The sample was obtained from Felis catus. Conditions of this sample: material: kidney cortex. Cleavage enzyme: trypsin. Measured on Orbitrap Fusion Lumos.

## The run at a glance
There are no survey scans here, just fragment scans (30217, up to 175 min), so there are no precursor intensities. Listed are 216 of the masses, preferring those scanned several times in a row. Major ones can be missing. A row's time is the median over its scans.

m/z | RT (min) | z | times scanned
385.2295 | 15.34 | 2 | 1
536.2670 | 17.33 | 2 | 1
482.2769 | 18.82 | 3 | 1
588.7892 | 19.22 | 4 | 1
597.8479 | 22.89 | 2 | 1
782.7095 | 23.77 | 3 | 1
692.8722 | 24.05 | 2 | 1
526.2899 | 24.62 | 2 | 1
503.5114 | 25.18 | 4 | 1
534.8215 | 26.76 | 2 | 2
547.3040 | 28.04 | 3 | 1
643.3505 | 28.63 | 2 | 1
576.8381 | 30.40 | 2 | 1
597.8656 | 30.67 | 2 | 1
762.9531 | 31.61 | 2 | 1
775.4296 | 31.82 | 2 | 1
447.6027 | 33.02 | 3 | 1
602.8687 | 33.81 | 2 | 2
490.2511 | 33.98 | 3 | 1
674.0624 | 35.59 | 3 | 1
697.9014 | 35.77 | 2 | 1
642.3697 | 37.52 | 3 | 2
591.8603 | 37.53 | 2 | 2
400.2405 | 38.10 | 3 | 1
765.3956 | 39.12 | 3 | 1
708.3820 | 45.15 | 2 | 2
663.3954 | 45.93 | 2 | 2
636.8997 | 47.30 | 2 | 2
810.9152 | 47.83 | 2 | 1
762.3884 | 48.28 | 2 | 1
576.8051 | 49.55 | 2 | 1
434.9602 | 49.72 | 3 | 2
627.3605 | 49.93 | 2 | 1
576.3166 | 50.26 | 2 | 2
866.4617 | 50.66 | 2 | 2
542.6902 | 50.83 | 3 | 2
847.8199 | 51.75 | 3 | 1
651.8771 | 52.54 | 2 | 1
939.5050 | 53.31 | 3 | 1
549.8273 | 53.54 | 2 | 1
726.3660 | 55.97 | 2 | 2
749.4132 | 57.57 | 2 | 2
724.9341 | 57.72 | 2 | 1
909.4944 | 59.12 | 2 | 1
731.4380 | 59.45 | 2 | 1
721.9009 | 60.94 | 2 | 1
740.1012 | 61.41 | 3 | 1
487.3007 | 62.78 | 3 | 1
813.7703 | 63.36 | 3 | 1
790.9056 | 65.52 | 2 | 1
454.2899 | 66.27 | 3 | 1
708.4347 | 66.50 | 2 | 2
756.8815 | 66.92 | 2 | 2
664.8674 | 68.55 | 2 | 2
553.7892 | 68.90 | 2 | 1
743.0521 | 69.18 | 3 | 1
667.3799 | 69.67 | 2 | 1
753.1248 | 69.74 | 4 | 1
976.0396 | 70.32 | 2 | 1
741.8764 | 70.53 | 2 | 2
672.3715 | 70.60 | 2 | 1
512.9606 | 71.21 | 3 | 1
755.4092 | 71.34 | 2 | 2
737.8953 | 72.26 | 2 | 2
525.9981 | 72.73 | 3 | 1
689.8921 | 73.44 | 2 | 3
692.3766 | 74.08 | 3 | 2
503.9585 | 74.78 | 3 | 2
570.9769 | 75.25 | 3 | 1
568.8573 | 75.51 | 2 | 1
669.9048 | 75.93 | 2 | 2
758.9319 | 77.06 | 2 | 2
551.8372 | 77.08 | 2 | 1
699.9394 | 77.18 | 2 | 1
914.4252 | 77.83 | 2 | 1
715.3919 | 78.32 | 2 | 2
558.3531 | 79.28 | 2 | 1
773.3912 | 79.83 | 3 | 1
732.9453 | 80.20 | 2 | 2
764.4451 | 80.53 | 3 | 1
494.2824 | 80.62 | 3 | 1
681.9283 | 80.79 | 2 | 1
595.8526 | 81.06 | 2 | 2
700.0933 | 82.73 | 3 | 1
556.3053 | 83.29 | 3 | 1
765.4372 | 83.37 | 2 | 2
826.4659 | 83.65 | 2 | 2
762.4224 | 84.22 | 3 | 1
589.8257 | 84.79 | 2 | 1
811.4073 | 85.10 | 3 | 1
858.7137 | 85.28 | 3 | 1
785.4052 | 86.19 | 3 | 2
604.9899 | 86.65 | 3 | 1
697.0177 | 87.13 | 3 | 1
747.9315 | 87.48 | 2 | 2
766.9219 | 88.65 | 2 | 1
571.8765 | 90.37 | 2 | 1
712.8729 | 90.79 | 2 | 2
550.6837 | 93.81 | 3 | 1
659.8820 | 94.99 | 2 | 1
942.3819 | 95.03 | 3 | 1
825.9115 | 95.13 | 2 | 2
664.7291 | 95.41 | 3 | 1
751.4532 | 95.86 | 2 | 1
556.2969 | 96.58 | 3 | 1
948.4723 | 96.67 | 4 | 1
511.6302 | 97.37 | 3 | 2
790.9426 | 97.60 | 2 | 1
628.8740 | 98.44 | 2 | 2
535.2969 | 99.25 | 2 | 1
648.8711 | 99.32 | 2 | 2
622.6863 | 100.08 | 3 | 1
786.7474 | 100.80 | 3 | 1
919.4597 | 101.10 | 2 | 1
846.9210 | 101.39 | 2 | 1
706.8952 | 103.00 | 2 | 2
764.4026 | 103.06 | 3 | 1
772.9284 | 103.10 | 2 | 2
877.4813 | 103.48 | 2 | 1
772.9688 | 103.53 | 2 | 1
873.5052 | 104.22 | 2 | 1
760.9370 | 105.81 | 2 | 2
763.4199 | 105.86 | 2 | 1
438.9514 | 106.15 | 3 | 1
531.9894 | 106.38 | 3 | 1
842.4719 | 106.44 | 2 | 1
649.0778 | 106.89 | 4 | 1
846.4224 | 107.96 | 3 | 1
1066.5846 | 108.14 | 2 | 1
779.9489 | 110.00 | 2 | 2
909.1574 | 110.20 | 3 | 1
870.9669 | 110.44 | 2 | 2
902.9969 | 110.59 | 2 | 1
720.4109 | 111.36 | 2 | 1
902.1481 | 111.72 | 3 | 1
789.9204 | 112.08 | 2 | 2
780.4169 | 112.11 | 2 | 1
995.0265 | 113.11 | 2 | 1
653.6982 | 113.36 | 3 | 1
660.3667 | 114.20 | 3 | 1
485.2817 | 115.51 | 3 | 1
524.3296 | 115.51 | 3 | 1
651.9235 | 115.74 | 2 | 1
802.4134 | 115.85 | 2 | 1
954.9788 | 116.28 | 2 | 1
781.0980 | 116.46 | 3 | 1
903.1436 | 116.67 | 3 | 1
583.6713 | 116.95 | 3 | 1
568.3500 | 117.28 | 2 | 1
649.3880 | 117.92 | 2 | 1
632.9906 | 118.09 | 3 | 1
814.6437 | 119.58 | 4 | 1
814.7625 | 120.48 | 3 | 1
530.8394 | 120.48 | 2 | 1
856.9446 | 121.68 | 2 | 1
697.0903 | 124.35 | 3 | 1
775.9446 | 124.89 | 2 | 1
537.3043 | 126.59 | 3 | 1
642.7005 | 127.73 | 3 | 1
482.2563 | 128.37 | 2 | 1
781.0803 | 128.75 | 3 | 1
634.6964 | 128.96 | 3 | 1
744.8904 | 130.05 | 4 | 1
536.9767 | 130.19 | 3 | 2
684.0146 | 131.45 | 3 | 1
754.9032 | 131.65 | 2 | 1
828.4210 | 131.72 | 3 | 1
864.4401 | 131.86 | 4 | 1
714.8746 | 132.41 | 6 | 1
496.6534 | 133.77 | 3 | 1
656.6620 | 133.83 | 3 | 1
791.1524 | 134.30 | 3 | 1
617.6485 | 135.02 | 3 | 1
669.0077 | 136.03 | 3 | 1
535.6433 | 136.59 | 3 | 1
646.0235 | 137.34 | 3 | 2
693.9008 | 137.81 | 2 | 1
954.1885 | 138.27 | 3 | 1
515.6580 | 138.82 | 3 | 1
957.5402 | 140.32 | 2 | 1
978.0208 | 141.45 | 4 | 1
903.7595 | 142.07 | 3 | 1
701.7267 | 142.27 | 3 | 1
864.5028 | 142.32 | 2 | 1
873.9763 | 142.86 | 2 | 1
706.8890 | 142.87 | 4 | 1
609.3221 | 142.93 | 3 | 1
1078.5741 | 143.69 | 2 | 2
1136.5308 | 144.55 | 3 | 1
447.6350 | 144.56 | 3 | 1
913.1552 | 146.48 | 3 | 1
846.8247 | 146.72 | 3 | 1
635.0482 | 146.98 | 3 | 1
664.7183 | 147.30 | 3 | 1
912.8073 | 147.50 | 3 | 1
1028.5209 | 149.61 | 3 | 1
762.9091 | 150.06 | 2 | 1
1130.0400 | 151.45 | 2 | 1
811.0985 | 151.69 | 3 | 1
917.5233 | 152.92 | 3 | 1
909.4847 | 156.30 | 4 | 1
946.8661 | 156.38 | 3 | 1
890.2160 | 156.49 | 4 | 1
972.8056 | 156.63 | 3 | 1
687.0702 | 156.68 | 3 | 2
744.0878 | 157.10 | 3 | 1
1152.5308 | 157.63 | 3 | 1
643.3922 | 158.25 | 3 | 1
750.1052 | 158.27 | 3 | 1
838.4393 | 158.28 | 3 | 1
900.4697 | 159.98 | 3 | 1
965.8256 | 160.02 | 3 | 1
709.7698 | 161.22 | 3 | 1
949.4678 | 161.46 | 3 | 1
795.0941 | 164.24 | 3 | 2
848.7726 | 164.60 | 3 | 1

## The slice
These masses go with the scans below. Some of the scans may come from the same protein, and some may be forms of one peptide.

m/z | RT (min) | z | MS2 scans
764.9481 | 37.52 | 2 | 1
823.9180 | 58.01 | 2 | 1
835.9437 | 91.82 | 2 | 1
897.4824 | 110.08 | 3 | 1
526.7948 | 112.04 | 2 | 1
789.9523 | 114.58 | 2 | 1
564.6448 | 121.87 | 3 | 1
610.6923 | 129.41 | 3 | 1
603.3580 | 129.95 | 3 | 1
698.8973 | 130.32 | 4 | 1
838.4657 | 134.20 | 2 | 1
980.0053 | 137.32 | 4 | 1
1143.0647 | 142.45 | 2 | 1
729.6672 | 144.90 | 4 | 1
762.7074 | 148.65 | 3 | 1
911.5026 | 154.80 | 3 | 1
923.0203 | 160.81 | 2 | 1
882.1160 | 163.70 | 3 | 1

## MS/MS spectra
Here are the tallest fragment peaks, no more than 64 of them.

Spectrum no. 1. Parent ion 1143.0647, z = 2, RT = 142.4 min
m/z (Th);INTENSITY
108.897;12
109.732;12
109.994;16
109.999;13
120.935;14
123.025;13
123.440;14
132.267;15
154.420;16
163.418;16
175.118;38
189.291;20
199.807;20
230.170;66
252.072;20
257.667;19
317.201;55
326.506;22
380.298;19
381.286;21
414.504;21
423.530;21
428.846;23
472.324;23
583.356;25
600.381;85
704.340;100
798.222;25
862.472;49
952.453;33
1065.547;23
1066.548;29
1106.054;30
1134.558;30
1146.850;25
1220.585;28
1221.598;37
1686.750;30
Match: [TMT6plex]-STNGDTFLGGEDFDQALLR
Assignment confidence: highly likely, 90%
Other candidates: nothing close
Peaks accounted for: 175.118 is y1, 230.170 is tag ion, 317.201 is b1, 472.324 is y4, 583.356 is y5-NH3, 600.381 is y5, 704.340 is b5, 862.472 is y7, 952.453 is b7, 1065.547 is b8, 1066.548 is b8 iso1, 1134.558 is p-NH3²⁺, 1220.585 is y11, 1221.598 is y11 iso1

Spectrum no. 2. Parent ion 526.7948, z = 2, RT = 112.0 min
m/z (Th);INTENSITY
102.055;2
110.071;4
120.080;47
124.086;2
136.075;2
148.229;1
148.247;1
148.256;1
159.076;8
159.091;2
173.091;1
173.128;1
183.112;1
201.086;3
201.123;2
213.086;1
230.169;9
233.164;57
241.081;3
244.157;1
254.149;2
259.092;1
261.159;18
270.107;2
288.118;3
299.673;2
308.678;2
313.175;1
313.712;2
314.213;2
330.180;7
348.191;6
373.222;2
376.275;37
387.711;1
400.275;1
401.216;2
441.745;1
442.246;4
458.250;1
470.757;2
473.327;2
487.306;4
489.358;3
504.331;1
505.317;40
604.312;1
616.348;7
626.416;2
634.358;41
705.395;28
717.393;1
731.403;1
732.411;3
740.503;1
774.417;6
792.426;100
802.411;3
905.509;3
Match: YLAAEEK[TMT6plex]
Assignment confidence: highly likely, 95%
Other candidates: nothing close
Peaks accounted for: 102.055 is E immonium, 136.075 is Y immonium, 230.169 is tag ion, 330.180 is b3-H2O, 348.191 is b3, 376.275 is y1, 401.216 is b4-H2O, 487.306 is y2-H2O, 505.317 is y2, 616.348 is y3-H2O, 634.358 is y3, 705.395 is y4

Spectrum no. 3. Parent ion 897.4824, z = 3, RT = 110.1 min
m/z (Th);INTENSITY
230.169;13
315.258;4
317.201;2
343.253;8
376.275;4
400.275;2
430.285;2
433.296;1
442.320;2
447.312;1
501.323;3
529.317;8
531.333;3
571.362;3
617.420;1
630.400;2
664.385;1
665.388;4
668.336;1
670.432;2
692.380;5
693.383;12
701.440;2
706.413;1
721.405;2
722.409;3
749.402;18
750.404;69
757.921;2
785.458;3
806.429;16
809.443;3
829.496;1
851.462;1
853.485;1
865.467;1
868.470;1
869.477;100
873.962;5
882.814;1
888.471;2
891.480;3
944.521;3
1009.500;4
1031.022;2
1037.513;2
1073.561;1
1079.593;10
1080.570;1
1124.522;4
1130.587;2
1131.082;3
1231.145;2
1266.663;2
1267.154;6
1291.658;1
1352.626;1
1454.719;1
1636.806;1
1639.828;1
Match: [TMT6plex]-SITVAQDEGIRPN[Deamidated]TTMEGLAK[TMT6plex]
Assignment confidence: highly likely, 90%
Other candidates: nothing close
Peaks accounted for: 230.169 is tag ion, 317.201 is b1, 376.275 is y1, 430.285 is b2, 447.312 is y2, 531.333 is b3, 617.420 is y4, 630.400 is b4, 701.440 is b5, 806.429 is b13²⁺, 809.443 is y13²⁺, 829.496 is b6, 873.962 is y14²⁺, 891.480 is p-H2O³⁺, 944.521 is b7, 1031.022 is y17²⁺, 1037.513 is b17²⁺, 1073.561 is b8, 1079.593 is y8, 1130.587 is b9, 1131.082 is y19²⁺

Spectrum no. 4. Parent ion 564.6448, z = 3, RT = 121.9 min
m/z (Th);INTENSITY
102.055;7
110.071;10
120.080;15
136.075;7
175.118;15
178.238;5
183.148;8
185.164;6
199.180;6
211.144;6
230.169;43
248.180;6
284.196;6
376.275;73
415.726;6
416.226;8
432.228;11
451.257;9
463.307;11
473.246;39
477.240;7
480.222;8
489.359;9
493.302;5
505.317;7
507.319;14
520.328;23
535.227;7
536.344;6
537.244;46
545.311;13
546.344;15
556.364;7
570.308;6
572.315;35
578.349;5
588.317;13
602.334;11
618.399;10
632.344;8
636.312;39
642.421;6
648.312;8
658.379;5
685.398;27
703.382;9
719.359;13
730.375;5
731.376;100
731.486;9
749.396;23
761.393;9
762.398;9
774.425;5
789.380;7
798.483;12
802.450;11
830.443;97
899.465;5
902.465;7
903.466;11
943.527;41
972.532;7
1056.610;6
Match: [TMT6plex]-SDIGEVILVGGM[Oxidation]TR
Assignment confidence: almost certain, 99%
Other candidates: nothing close
Peaks accounted for: 102.055 is E immonium, 175.118 is y1, 230.169 is tag ion, 416.226 is y4-CH4SO, 432.228 is b2, 473.246 is y5-CH4SO, 480.222 is y4, 537.244 is y5, 545.311 is b3, 572.315 is y6-CH4SO, 602.334 is b4, 636.312 is y6, 685.398 is y7-CH4SO, 703.382 is a5, 731.376 is b5, 749.396 is y7, 798.483 is y8-CH4SO, 802.450 is a6, 830.443 is b6, 943.527 is b7, 1056.610 is b8

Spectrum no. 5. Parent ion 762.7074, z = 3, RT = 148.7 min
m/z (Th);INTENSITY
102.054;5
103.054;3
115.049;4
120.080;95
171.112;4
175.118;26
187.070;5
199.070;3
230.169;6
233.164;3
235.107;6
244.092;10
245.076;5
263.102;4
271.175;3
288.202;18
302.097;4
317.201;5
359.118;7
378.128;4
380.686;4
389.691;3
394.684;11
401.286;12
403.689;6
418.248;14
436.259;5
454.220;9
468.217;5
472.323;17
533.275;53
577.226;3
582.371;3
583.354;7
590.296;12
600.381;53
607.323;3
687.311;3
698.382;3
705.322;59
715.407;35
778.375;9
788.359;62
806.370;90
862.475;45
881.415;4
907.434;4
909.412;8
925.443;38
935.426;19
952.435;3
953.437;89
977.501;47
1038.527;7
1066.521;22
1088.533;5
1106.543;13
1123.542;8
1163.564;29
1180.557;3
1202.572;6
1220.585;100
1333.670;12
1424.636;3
Compared with scan 1, this peptide measures about 0.99 Da heavier. Recurring here: that scan's b1, y1, y4, y5, y7 and y11. Shifted by that mass: that scan's b5 to 705.322, b7 to 953.437, b8 to 1066.521.
Match: [TMT6plex]-STN[Deamidated]GDTFLGGEDFDQALLR
Assignment confidence: almost certain, 99%
Other candidates: nothing close
Peaks accounted for: 102.054 is E immonium, 115.049 is GG internal, 120.080 is F immonium, 171.112 is LG internal, 175.118 is y1, 187.070 is GE internal, 230.169 is tag ion, 235.107 is DF-CO internal, 244.092 is DQ internal, 245.076 is ED internal, 263.102 is DF internal, 271.175 is y2-NH3, 288.202 is y2, 302.097 is GED internal, 317.201 is b1, 359.118 is GGED internal, 378.128 is DFD internal, 401.286 is y3, 418.248 is b2, 472.323 is y4, 533.275 is b3, 583.354 is y5-NH3, 590.296 is b4, 600.381 is y5, 687.311 is b5-H2O, 698.382 is y6-NH3, 705.322 is b5, 715.407 is y6, 778.375 is a6, 788.359 is b6-H2O, 806.370 is b6, 862.475 is y7, 925.443 is a7, 935.426 is b7-H2O, 953.437 is b7, 977.501 is y8, 1038.527 is a8, 1066.521 is b8, 1088.533 is y9-H2O, 1106.543 is y9, 1123.542 is b9, 1163.564 is y10, 1180.557 is b10, 1202.572 is y11-H2O, 1220.585 is y11, 1333.670 is y12, 1424.636 is b12

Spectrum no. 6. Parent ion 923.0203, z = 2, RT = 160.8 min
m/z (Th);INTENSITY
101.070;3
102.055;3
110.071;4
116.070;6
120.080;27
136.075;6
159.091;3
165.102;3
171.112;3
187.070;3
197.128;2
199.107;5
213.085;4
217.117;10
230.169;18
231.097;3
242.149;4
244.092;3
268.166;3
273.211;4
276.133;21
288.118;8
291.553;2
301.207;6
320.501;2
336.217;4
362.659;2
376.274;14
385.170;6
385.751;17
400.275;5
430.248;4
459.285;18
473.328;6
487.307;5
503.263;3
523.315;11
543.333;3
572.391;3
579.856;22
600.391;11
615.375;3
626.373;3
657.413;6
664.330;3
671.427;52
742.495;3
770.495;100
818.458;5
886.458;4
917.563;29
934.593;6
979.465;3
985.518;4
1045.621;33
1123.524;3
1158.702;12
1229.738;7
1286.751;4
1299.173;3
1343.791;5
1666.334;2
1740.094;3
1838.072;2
Match: [TMT6plex]-AVSLAVFQLAGGVGETP
Assignment confidence: almost certain, 99%
Other candidates: nothing close
Peaks accounted for: 101.070 is Q immonium, 102.055 is E immonium, 116.070 is y1, 120.080 is F immonium, 171.112 is AV internal, 187.070 is GE internal, 199.107 is y2-H2O, 213.085 is ET-H2O internal, 217.117 is y2, 230.169 is tag ion, 231.097 is ET internal, 242.149 is QL internal, 273.211 is a1, 276.133 is FQ internal, 288.118 is GET internal, 301.207 is b1, 385.170 is y4-H2O, 400.275 is b2, 487.307 is b3, 572.391 is a4, 600.391 is b4, 671.427 is b5, 742.495 is a6, 770.495 is b6, 917.563 is b7, 1045.621 is b8, 1158.702 is b9, 1229.738 is b10, 1343.791 is b12

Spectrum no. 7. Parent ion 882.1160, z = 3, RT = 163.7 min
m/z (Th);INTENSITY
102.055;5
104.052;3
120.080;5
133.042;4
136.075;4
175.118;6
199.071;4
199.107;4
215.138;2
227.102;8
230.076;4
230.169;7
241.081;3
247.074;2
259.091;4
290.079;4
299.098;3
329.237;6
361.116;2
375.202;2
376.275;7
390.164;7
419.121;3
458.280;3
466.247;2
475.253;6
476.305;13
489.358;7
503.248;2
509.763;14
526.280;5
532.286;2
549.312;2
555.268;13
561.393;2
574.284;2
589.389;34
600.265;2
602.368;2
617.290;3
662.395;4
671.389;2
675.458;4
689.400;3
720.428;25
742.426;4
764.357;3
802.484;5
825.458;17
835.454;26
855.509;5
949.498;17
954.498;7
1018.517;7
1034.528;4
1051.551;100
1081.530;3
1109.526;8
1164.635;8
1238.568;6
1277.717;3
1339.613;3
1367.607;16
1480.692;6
Match: [TMT6plex]-VFIMDNC[Carbamidomethyl]EELIPEYLNFIR
Assignment confidence: almost certain, 99%
Other candidates: nothing close
Peaks accounted for: 102.055 is E immonium, 104.052 is M immonium, 120.080 is F immonium, 133.042 is C(cam) immonium, 136.075 is Y immonium, 175.118 is y1, 199.107 is PE-CO internal, 227.102 is PE internal, 230.076 is DN internal, 230.169 is tag ion, 241.081 is EE-H2O internal, 247.074 is MD internal, 259.091 is EE internal, 290.079 is C[Carbamidomethyl]E internal, 329.237 is b1, 361.116 is MDN internal, 375.202 is LNF internal, 390.164 is PEY internal, 419.121 is C[Carbamidomethyl]EE internal, 476.305 is b2, 503.248 is IPEY internal, 526.280 is y8²⁺, 532.286 is y4-NH3, 549.312 is y4, 561.393 is a3, 589.389 is b3, 617.290 is PEYLN internal, 662.395 is y5, 720.428 is b4, 764.357 is PEYLNF internal, 825.458 is y6, 835.454 is b5, 949.498 is b6, 954.498 is y7, 1034.528 is y8-NH3, 1051.551 is y8, 1081.530 is a7, 1109.526 is b7, 1164.635 is y9, 1238.568 is b8, 1277.717 is y10, 1339.613 is a9, 1367.607 is b9, 1480.692 is b10

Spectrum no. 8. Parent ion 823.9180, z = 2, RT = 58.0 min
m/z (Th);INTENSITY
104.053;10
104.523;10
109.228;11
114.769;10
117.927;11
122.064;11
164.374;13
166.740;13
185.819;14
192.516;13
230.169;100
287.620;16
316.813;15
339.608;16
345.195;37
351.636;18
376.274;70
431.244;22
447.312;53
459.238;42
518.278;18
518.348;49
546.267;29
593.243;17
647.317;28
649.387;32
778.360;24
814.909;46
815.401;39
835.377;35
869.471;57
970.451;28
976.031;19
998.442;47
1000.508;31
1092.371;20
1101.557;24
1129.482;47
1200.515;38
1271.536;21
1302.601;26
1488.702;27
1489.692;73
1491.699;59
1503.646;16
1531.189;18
Match: [TMT6plex]-DNSTMGYMAAK[TMT6plex]
Assignment confidence: almost certain, 99%
Other candidates: nothing close
Peaks accounted for: 104.053 is M immonium, 230.169 is tag ion, 345.195 is b1, 376.274 is y1, 431.244 is a2, 447.312 is y2, 459.238 is b2, 518.278 is a3, 518.348 is y3, 546.267 is b3, 647.317 is b4, 649.387 is y4, 778.360 is b5, 814.909 is p-H2O²⁺, 815.401 is p-NH3²⁺, 835.377 is b6, 869.471 is y6, 970.451 is a7, 998.442 is b7, 1000.508 is y7, 1101.557 is y8, 1129.482 is b8, 1200.515 is b9

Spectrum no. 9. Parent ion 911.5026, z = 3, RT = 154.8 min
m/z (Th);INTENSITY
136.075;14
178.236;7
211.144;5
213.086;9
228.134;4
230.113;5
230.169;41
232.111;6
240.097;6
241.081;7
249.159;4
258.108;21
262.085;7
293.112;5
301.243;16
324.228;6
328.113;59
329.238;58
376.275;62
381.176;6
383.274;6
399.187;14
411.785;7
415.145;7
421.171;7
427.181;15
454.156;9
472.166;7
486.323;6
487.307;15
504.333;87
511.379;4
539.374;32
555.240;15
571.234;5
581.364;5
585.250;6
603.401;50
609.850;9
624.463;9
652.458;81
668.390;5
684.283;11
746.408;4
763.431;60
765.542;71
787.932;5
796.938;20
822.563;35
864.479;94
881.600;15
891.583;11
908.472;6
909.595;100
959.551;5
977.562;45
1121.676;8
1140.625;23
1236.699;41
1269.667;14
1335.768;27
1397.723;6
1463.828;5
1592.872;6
Match: [TMT6plex]-VPLILGSPDDVQEYLTC[Carbamidomethyl]VQK[TMT6plex]
Assignment confidence: almost certain, 99%
Other candidates: nothing close
Peaks accounted for: 136.075 is Y immonium, 211.144 is PL internal, 213.086 is PD internal, 228.134 is VQ internal, 230.113 is QE-CO internal, 230.169 is tag ion, 240.097 is QE-H2O internal, 258.108 is QE internal, 262.085 is TC[Carbamidomethyl] internal, 293.112 is EY internal, 301.243 is a1, 324.228 is PLI internal, 328.113 is PDD internal, 329.238 is b1, 376.275 is y1, 415.145 is SPDD internal, 421.171 is QEY internal, 427.181 is PDDV internal, 486.323 is y2-H2O, 487.307 is y2-NH3, 504.333 is y2, 511.379 is a3, 539.374 is b3, 555.240 is PDDVQ internal, 581.364 is PLILGS internal, 603.401 is y3, 624.463 is a4, 652.458 is b4, 684.283 is PDDVQE internal, 746.408 is y4-NH3, 763.431 is y4, 765.542 is b5, 822.563 is b6, 864.479 is y5, 881.600 is a7, 891.583 is b7-H2O, 909.595 is b7, 959.551 is y6-H2O, 977.562 is y6, 1121.676 is b9, 1140.625 is y7, 1236.699 is b10, 1269.667 is y8, 1335.768 is b11, 1397.723 is y9, 1463.828 is b12, 1592.872 is b13

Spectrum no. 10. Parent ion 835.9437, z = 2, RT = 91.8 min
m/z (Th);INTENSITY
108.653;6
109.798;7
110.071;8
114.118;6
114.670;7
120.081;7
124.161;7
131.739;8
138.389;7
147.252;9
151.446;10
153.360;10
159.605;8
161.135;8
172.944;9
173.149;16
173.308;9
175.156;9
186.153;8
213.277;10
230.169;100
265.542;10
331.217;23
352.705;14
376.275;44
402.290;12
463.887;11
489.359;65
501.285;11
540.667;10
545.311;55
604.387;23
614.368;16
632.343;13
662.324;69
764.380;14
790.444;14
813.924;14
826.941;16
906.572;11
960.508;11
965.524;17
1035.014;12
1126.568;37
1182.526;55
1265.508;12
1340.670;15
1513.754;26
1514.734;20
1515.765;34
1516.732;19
Match: [TMT6plex]-TVDSC[Carbamidomethyl]FQDLK[TMT6plex]
Assignment confidence: almost certain, 99%
Other candidates: nothing close
Peaks accounted for: 120.081 is F immonium, 230.169 is tag ion, 331.217 is b1, 376.275 is y1, 402.290 is a2, 489.359 is y2, 545.311 is b3, 604.387 is y3, 632.343 is b4, 662.324 is y9-NH3²⁺, 826.941 is p-H2O²⁺, 1126.568 is y7, 1182.526 is b8, 1340.670 is y9

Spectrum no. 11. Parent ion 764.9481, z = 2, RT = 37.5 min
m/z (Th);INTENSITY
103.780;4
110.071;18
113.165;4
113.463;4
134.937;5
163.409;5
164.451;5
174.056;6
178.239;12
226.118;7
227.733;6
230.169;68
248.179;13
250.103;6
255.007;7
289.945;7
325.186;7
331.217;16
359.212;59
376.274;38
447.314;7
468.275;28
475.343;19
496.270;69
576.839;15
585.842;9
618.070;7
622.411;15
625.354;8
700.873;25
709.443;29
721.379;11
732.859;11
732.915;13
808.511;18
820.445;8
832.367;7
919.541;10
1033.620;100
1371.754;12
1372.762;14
Match: [TMT6plex]-EHPQVSFVK[TMT6plex]
Assignment confidence: almost certain, 99%
Other candidates: nothing close
Peaks accounted for: 110.071 is H immonium, 226.118 is PQ internal, 230.169 is tag ion, 325.186 is PQV internal, 331.217 is a1, 359.212 is b1, 376.274 is y1, 468.275 is a2, 475.343 is y2, 496.270 is b2, 576.839 is y8-H2O²⁺, 585.842 is y8²⁺, 622.411 is y3, 709.443 is y4, 721.379 is b4, 808.511 is y5, 820.445 is b5, 919.541 is y6-NH3, 1033.620 is y7

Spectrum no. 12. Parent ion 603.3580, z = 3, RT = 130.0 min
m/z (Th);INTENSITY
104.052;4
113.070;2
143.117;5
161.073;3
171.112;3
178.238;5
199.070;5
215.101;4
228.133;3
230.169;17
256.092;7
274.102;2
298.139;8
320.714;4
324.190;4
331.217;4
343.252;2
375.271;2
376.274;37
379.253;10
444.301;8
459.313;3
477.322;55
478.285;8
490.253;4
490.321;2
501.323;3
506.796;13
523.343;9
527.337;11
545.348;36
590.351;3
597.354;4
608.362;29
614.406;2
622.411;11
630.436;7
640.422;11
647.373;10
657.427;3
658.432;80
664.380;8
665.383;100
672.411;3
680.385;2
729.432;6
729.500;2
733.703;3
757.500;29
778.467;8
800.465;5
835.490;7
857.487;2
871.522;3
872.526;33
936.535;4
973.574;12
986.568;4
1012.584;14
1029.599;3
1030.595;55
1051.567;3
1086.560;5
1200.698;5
Match: [TMT6plex]-TLTIVDTGIGMTK[TMT6plex]
Assignment confidence: about even, 50%
Other candidates: [TMT6plex]-TLTLVDTGIGMTK[TMT6plex] (about even, 50%)
These differ only by I and L, which have the same mass.
Peaks accounted for (first sequence): 104.052 is M immonium, 143.117 is GI-CO internal, 171.112 is GI internal, 215.101 is VD internal, 228.133 is GIG internal, 230.169 is tag ion, 256.092 is DTG-H2O internal, 274.102 is DTG internal, 324.190 is y4-H2O²⁺, 331.217 is b1, 376.274 is y1, 444.301 is b2, 459.313 is y2-H2O, 477.322 is y2, 527.337 is b3-H2O, 545.348 is b3, 590.351 is y3-H2O, 597.354 is p-H2O³⁺, 608.362 is y3, 630.436 is a4, 640.422 is b4-H2O, 647.373 is y4-H2O, 658.432 is b4, 665.383 is y4, 729.500 is a5, 757.500 is b5, 778.467 is y5, 835.490 is y6, 872.526 is b6, 936.535 is y7, 973.574 is b7, 1012.584 is b8-H2O, 1030.595 is b8, 1051.567 is y8, 1200.698 is b10

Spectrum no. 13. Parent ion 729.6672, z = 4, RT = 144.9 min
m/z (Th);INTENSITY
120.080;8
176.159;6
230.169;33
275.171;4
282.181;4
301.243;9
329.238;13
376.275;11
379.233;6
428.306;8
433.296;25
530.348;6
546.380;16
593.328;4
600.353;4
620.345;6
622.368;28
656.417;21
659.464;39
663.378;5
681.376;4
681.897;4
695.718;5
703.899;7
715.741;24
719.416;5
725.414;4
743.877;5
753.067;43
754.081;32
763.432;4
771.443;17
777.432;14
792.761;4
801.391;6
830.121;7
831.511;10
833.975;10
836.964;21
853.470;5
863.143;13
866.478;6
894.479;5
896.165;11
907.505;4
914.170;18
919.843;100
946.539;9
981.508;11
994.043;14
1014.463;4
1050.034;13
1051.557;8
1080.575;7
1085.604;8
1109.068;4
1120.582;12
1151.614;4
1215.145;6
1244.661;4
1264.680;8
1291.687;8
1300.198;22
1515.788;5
Match: [TMT6plex]-VVLDDK[TMT6plex]DYFLFRDGDILGK[TMT6plex]
Assignment confidence: almost certain, 99%
Other candidates: nothing close
Peaks accounted for: 120.080 is F immonium, 230.169 is tag ion, 301.243 is a1, 329.238 is b1, 376.275 is y1, 379.233 is y5-NH3²⁺, 428.306 is b2, 433.296 is y2, 546.380 is y3, 622.368 is b7²⁺, 656.417 is b4, 659.464 is y4, 681.897 is y10²⁺, 695.718 is b13³⁺, 703.899 is b8²⁺, 715.741 is y14³⁺, 725.414 is p-NH3⁴⁺, 753.067 is b15³⁺, 754.081 is y15³⁺, 771.443 is b5, 777.432 is b9²⁺, 830.121 is y17³⁺, 831.511 is y6, 833.975 is b10²⁺, 836.964 is y12²⁺, 863.143 is y18³⁺, 894.479 is y13²⁺, 907.505 is b11²⁺, 946.539 is y7, 1085.604 is y8-NH3, 1120.582 is b15-NH3²⁺

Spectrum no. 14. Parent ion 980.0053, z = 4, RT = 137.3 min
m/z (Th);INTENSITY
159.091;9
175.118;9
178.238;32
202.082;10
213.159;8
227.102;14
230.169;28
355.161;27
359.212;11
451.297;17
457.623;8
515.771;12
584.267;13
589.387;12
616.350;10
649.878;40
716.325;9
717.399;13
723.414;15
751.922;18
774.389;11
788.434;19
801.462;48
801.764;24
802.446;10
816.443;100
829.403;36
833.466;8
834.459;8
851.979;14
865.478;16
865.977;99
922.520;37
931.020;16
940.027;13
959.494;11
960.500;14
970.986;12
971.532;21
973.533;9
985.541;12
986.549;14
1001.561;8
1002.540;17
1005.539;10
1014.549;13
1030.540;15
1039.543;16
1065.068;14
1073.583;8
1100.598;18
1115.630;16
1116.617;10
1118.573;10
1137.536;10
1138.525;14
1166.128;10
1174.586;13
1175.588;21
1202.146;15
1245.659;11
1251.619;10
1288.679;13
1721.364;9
Match: [TMT6plex]-VGGTK[TMT6plex]PAGGDFGEVLNSTANASATSEPLPEQTQGGL picked at isotope +1
Assignment confidence: highly likely, 90%
Other candidates: nothing close
Peaks accounted for: 230.169 is tag ion, 355.161 is PEQ internal, 451.297 is b5²⁺, 584.267 is PEQTQ internal, 649.878 is b10²⁺, 723.414 is b11²⁺, 751.922 is b12²⁺, 816.443 is b13²⁺, 829.403 is y8, 865.977 is b14²⁺, 922.520 is b15²⁺, 1014.549 is b17-NH3²⁺, 1039.543 is y10, 1065.068 is b18-NH3²⁺, 1073.583 is b18²⁺, 1166.128 is b20²⁺

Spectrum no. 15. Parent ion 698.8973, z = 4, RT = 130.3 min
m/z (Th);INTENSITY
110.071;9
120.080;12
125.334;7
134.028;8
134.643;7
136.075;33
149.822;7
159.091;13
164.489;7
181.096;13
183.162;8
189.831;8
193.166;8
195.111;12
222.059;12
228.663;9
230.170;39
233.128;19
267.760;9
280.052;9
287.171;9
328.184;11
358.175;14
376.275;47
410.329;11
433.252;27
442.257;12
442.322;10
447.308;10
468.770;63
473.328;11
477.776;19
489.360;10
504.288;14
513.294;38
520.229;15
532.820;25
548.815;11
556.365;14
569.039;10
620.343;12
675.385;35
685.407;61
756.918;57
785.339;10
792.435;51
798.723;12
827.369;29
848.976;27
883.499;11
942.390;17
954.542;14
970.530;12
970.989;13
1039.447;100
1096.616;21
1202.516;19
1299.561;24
Match: [TMT6plex]-VINEPTAAALAYGLDK[TMT6plex]SEDK[TMT6plex]
Assignment confidence: almost certain, 99%
Other candidates: nothing close
Peaks accounted for: 136.075 is Y immonium, 230.170 is tag ion, 376.275 is y1, 442.322 is b2, 532.820 is y5²⁺, 556.365 is b3, 620.343 is y3, 675.385 is y8²⁺, 685.407 is b4, 756.918 is y9²⁺, 792.435 is y10²⁺, 848.976 is y11²⁺, 883.499 is b6, 954.542 is b7, 1096.616 is b9

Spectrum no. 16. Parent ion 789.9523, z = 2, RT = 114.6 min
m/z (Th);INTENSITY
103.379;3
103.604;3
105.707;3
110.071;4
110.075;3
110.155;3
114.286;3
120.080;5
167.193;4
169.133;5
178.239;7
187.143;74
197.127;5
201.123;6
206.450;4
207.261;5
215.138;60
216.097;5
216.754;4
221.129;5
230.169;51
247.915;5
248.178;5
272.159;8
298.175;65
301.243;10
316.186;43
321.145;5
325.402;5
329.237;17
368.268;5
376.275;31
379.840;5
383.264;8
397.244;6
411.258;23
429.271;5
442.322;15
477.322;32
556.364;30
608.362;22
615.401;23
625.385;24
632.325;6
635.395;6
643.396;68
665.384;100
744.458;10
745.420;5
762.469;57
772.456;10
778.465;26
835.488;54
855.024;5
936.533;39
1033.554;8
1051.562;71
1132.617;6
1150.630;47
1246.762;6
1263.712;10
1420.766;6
Match: TLTIVDTGIGMTK[TMT6plex]
Assignment confidence: about even, 50%
Other candidates: TLTLVDTGIGMTK[TMT6plex] (about even, 50%)
These differ only by I and L, which have the same mass.
Peaks accounted for (first sequence): 187.143 is a2, 197.127 is b2-H2O, 215.138 is b2, 230.169 is tag ion, 272.159 is TGI internal, 298.175 is b3-H2O, 316.186 is b3, 376.275 is y1, 411.258 is b4-H2O, 429.271 is b4, 477.322 is y2, 608.362 is y3, 665.384 is y4, 778.465 is y5, 835.488 is y6, 936.533 is y7, 1033.554 is y8-H2O, 1051.562 is y8, 1132.617 is y9-H2O, 1150.630 is y9, 1263.712 is y10

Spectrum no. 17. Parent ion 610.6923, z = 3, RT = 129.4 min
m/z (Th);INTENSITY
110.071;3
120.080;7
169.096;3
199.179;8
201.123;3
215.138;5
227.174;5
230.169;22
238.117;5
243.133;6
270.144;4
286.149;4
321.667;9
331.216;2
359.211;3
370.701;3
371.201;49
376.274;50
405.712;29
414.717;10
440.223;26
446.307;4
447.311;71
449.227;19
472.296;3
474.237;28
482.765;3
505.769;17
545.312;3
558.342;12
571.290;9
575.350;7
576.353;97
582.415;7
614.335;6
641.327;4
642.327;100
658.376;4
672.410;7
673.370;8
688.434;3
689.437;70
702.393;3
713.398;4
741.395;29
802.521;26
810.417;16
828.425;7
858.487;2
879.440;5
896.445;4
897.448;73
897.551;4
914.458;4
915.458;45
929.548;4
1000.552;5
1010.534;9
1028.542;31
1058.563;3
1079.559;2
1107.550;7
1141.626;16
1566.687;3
Match: [TMT6plex]-EDPAVSSLLIEAK[TMT6plex]
Assignment confidence: almost certain, 99%
Other candidates: nothing close
Peaks accounted for: 169.096 is PA internal, 199.179 is LL-CO internal, 201.123 is SL internal, 215.138 is IE-CO internal, 227.174 is LL internal, 230.169 is tag ion, 243.133 is IE internal, 331.216 is a1, 359.211 is b1, 376.274 is y1, 447.311 is y2, 474.237 is b2, 558.342 is y3-H2O, 571.290 is b3, 576.353 is y3, 614.335 is a4, 642.327 is b4, 672.410 is y4-NH3, 689.437 is y4, 713.398 is a5, 741.395 is b5, 802.521 is y5, 810.417 is b6-H2O, 828.425 is b6, 897.448 is b7-H2O, 915.458 is b7, 1000.552 is a8, 1010.534 is b8-H2O, 1028.542 is b8, 1141.626 is b9

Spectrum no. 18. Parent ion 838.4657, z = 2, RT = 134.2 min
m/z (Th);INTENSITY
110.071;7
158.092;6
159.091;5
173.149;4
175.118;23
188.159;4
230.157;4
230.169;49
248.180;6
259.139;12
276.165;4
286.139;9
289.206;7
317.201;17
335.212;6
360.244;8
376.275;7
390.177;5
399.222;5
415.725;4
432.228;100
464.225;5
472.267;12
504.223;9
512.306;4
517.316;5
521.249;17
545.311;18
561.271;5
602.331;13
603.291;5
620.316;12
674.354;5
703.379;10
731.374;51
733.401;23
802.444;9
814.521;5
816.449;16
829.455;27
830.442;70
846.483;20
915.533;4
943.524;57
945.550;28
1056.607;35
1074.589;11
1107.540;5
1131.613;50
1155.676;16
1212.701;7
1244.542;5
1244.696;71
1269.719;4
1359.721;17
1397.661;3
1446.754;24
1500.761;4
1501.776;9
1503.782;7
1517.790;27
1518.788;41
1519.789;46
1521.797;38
Compared with scan 4, this peptide measures about 16.00 Da lighter. Recurring here: scan 4's b2, b3, b4, b5, b6, b7, b8 and y1. Moved by the same mass: that scan's y4 to 464.225, y5 to 521.249, y6 to 620.316, y7 to 733.401.
Match: [TMT6plex]-SDIGEVILVGGMTR
Assignment confidence: almost certain, 99%
Other candidates: nothing close
Peaks accounted for: 158.092 is y1-NH3, 175.118 is y1, 230.169 is tag ion, 259.139 is y2-NH3, 276.165 is y2, 286.139 is DIG internal, 289.206 is a1, 317.201 is b1, 390.177 is y3-NH3, 399.222 is IGEV internal, 432.228 is b2, 464.225 is y4, 504.223 is y5-NH3, 517.316 is a3, 521.249 is y5, 545.311 is b3, 602.331 is b4, 603.291 is y6-NH3, 620.316 is y6, 703.379 is a5, 731.374 is b5, 733.401 is y7, 802.444 is a6, 829.455 is p-H2O²⁺, 830.442 is b6, 846.483 is y8, 915.533 is a7, 943.524 is b7, 945.550 is y9, 1056.607 is b8, 1074.589 is y10, 1131.613 is y11, 1155.676 is b9, 1212.701 is b10, 1244.696 is y12, 1269.719 is b11, 1359.721 is y13

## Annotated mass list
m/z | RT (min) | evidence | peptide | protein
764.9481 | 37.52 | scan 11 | [TMT6plex]-EHPQVSFVK[TMT6plex] | GLRX3
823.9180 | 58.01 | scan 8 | [TMT6plex]-DNSTMGYMAAK[TMT6plex] | HSP90AA1
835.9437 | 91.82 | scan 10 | [TMT6plex]-TVDSC[Carbamidomethyl]FQDLK[TMT6plex] | LZTFL1
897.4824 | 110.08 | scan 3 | [TMT6plex]-SITVAQDEGIRPN[Deamidated]TTMEGLAK[TMT6plex] | ACAA1
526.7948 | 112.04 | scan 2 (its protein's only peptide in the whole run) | YLAAEEK[TMT6plex] | CEP120 (rests on one peptide)
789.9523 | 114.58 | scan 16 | TLTIVDTGIGMTK[TMT6plex] (I or L uncertain) | HSP90AA1
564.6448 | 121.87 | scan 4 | [TMT6plex]-SDIGEVILVGGM[Oxidation]TR | HSPA9
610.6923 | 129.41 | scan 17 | [TMT6plex]-EDPAVSSLLIEAK[TMT6plex] | GSTO1
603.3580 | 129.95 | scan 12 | [TMT6plex]-TLTIVDTGIGMTK[TMT6plex] (I or L uncertain) | HSP90AA1
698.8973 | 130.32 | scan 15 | [TMT6plex]-VINEPTAAALAYGLDK[TMT6plex]SEDK[TMT6plex] | HSPA9
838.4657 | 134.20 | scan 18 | [TMT6plex]-SDIGEVILVGGMTR | HSPA9
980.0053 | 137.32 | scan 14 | [TMT6plex]-VGGTK[TMT6plex]PAGGDFGEVLNSTANASATSEPLPEQTQGGL picked at isotope +1 | TPD52
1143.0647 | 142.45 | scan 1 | [TMT6plex]-STNGDTFLGGEDFDQALLR | HSPA9
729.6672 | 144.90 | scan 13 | [TMT6plex]-VVLDDK[TMT6plex]DYFLFRDGDILGK[TMT6plex] | 10 kDa heat shock protein, mitochondrial (A0ABI7YC17)
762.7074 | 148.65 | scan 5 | [TMT6plex]-STN[Deamidated]GDTFLGGEDFDQALLR | HSPA9
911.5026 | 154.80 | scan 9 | [TMT6plex]-VPLILGSPDDVQEYLTC[Carbamidomethyl]VQK[TMT6plex] | FBP2
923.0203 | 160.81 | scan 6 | [TMT6plex]-AVSLAVFQLAGGVGETP | PGM3
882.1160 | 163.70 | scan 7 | [TMT6plex]-VFIMDNC[Carbamidomethyl]EELIPEYLNFIR | HSP90AA1

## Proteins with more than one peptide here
- Scans 1, 4, 5, 15 and 18: 3 peptides of Stress-70 protein, mitochondrial (HSPA9, A0ABI7Z9Y6). These scans cover residues 219-238, 266-284 and 378-391 of its 679 residues.
- Scans 7, 8, 12 and 16: 3 peptides of Heat shock protein 90 alpha family class A member 1 (HSP90AA1, A0ABI7XXT9). These scans cover residues 143-155, 424-442 and 677-687 of its 788 residues.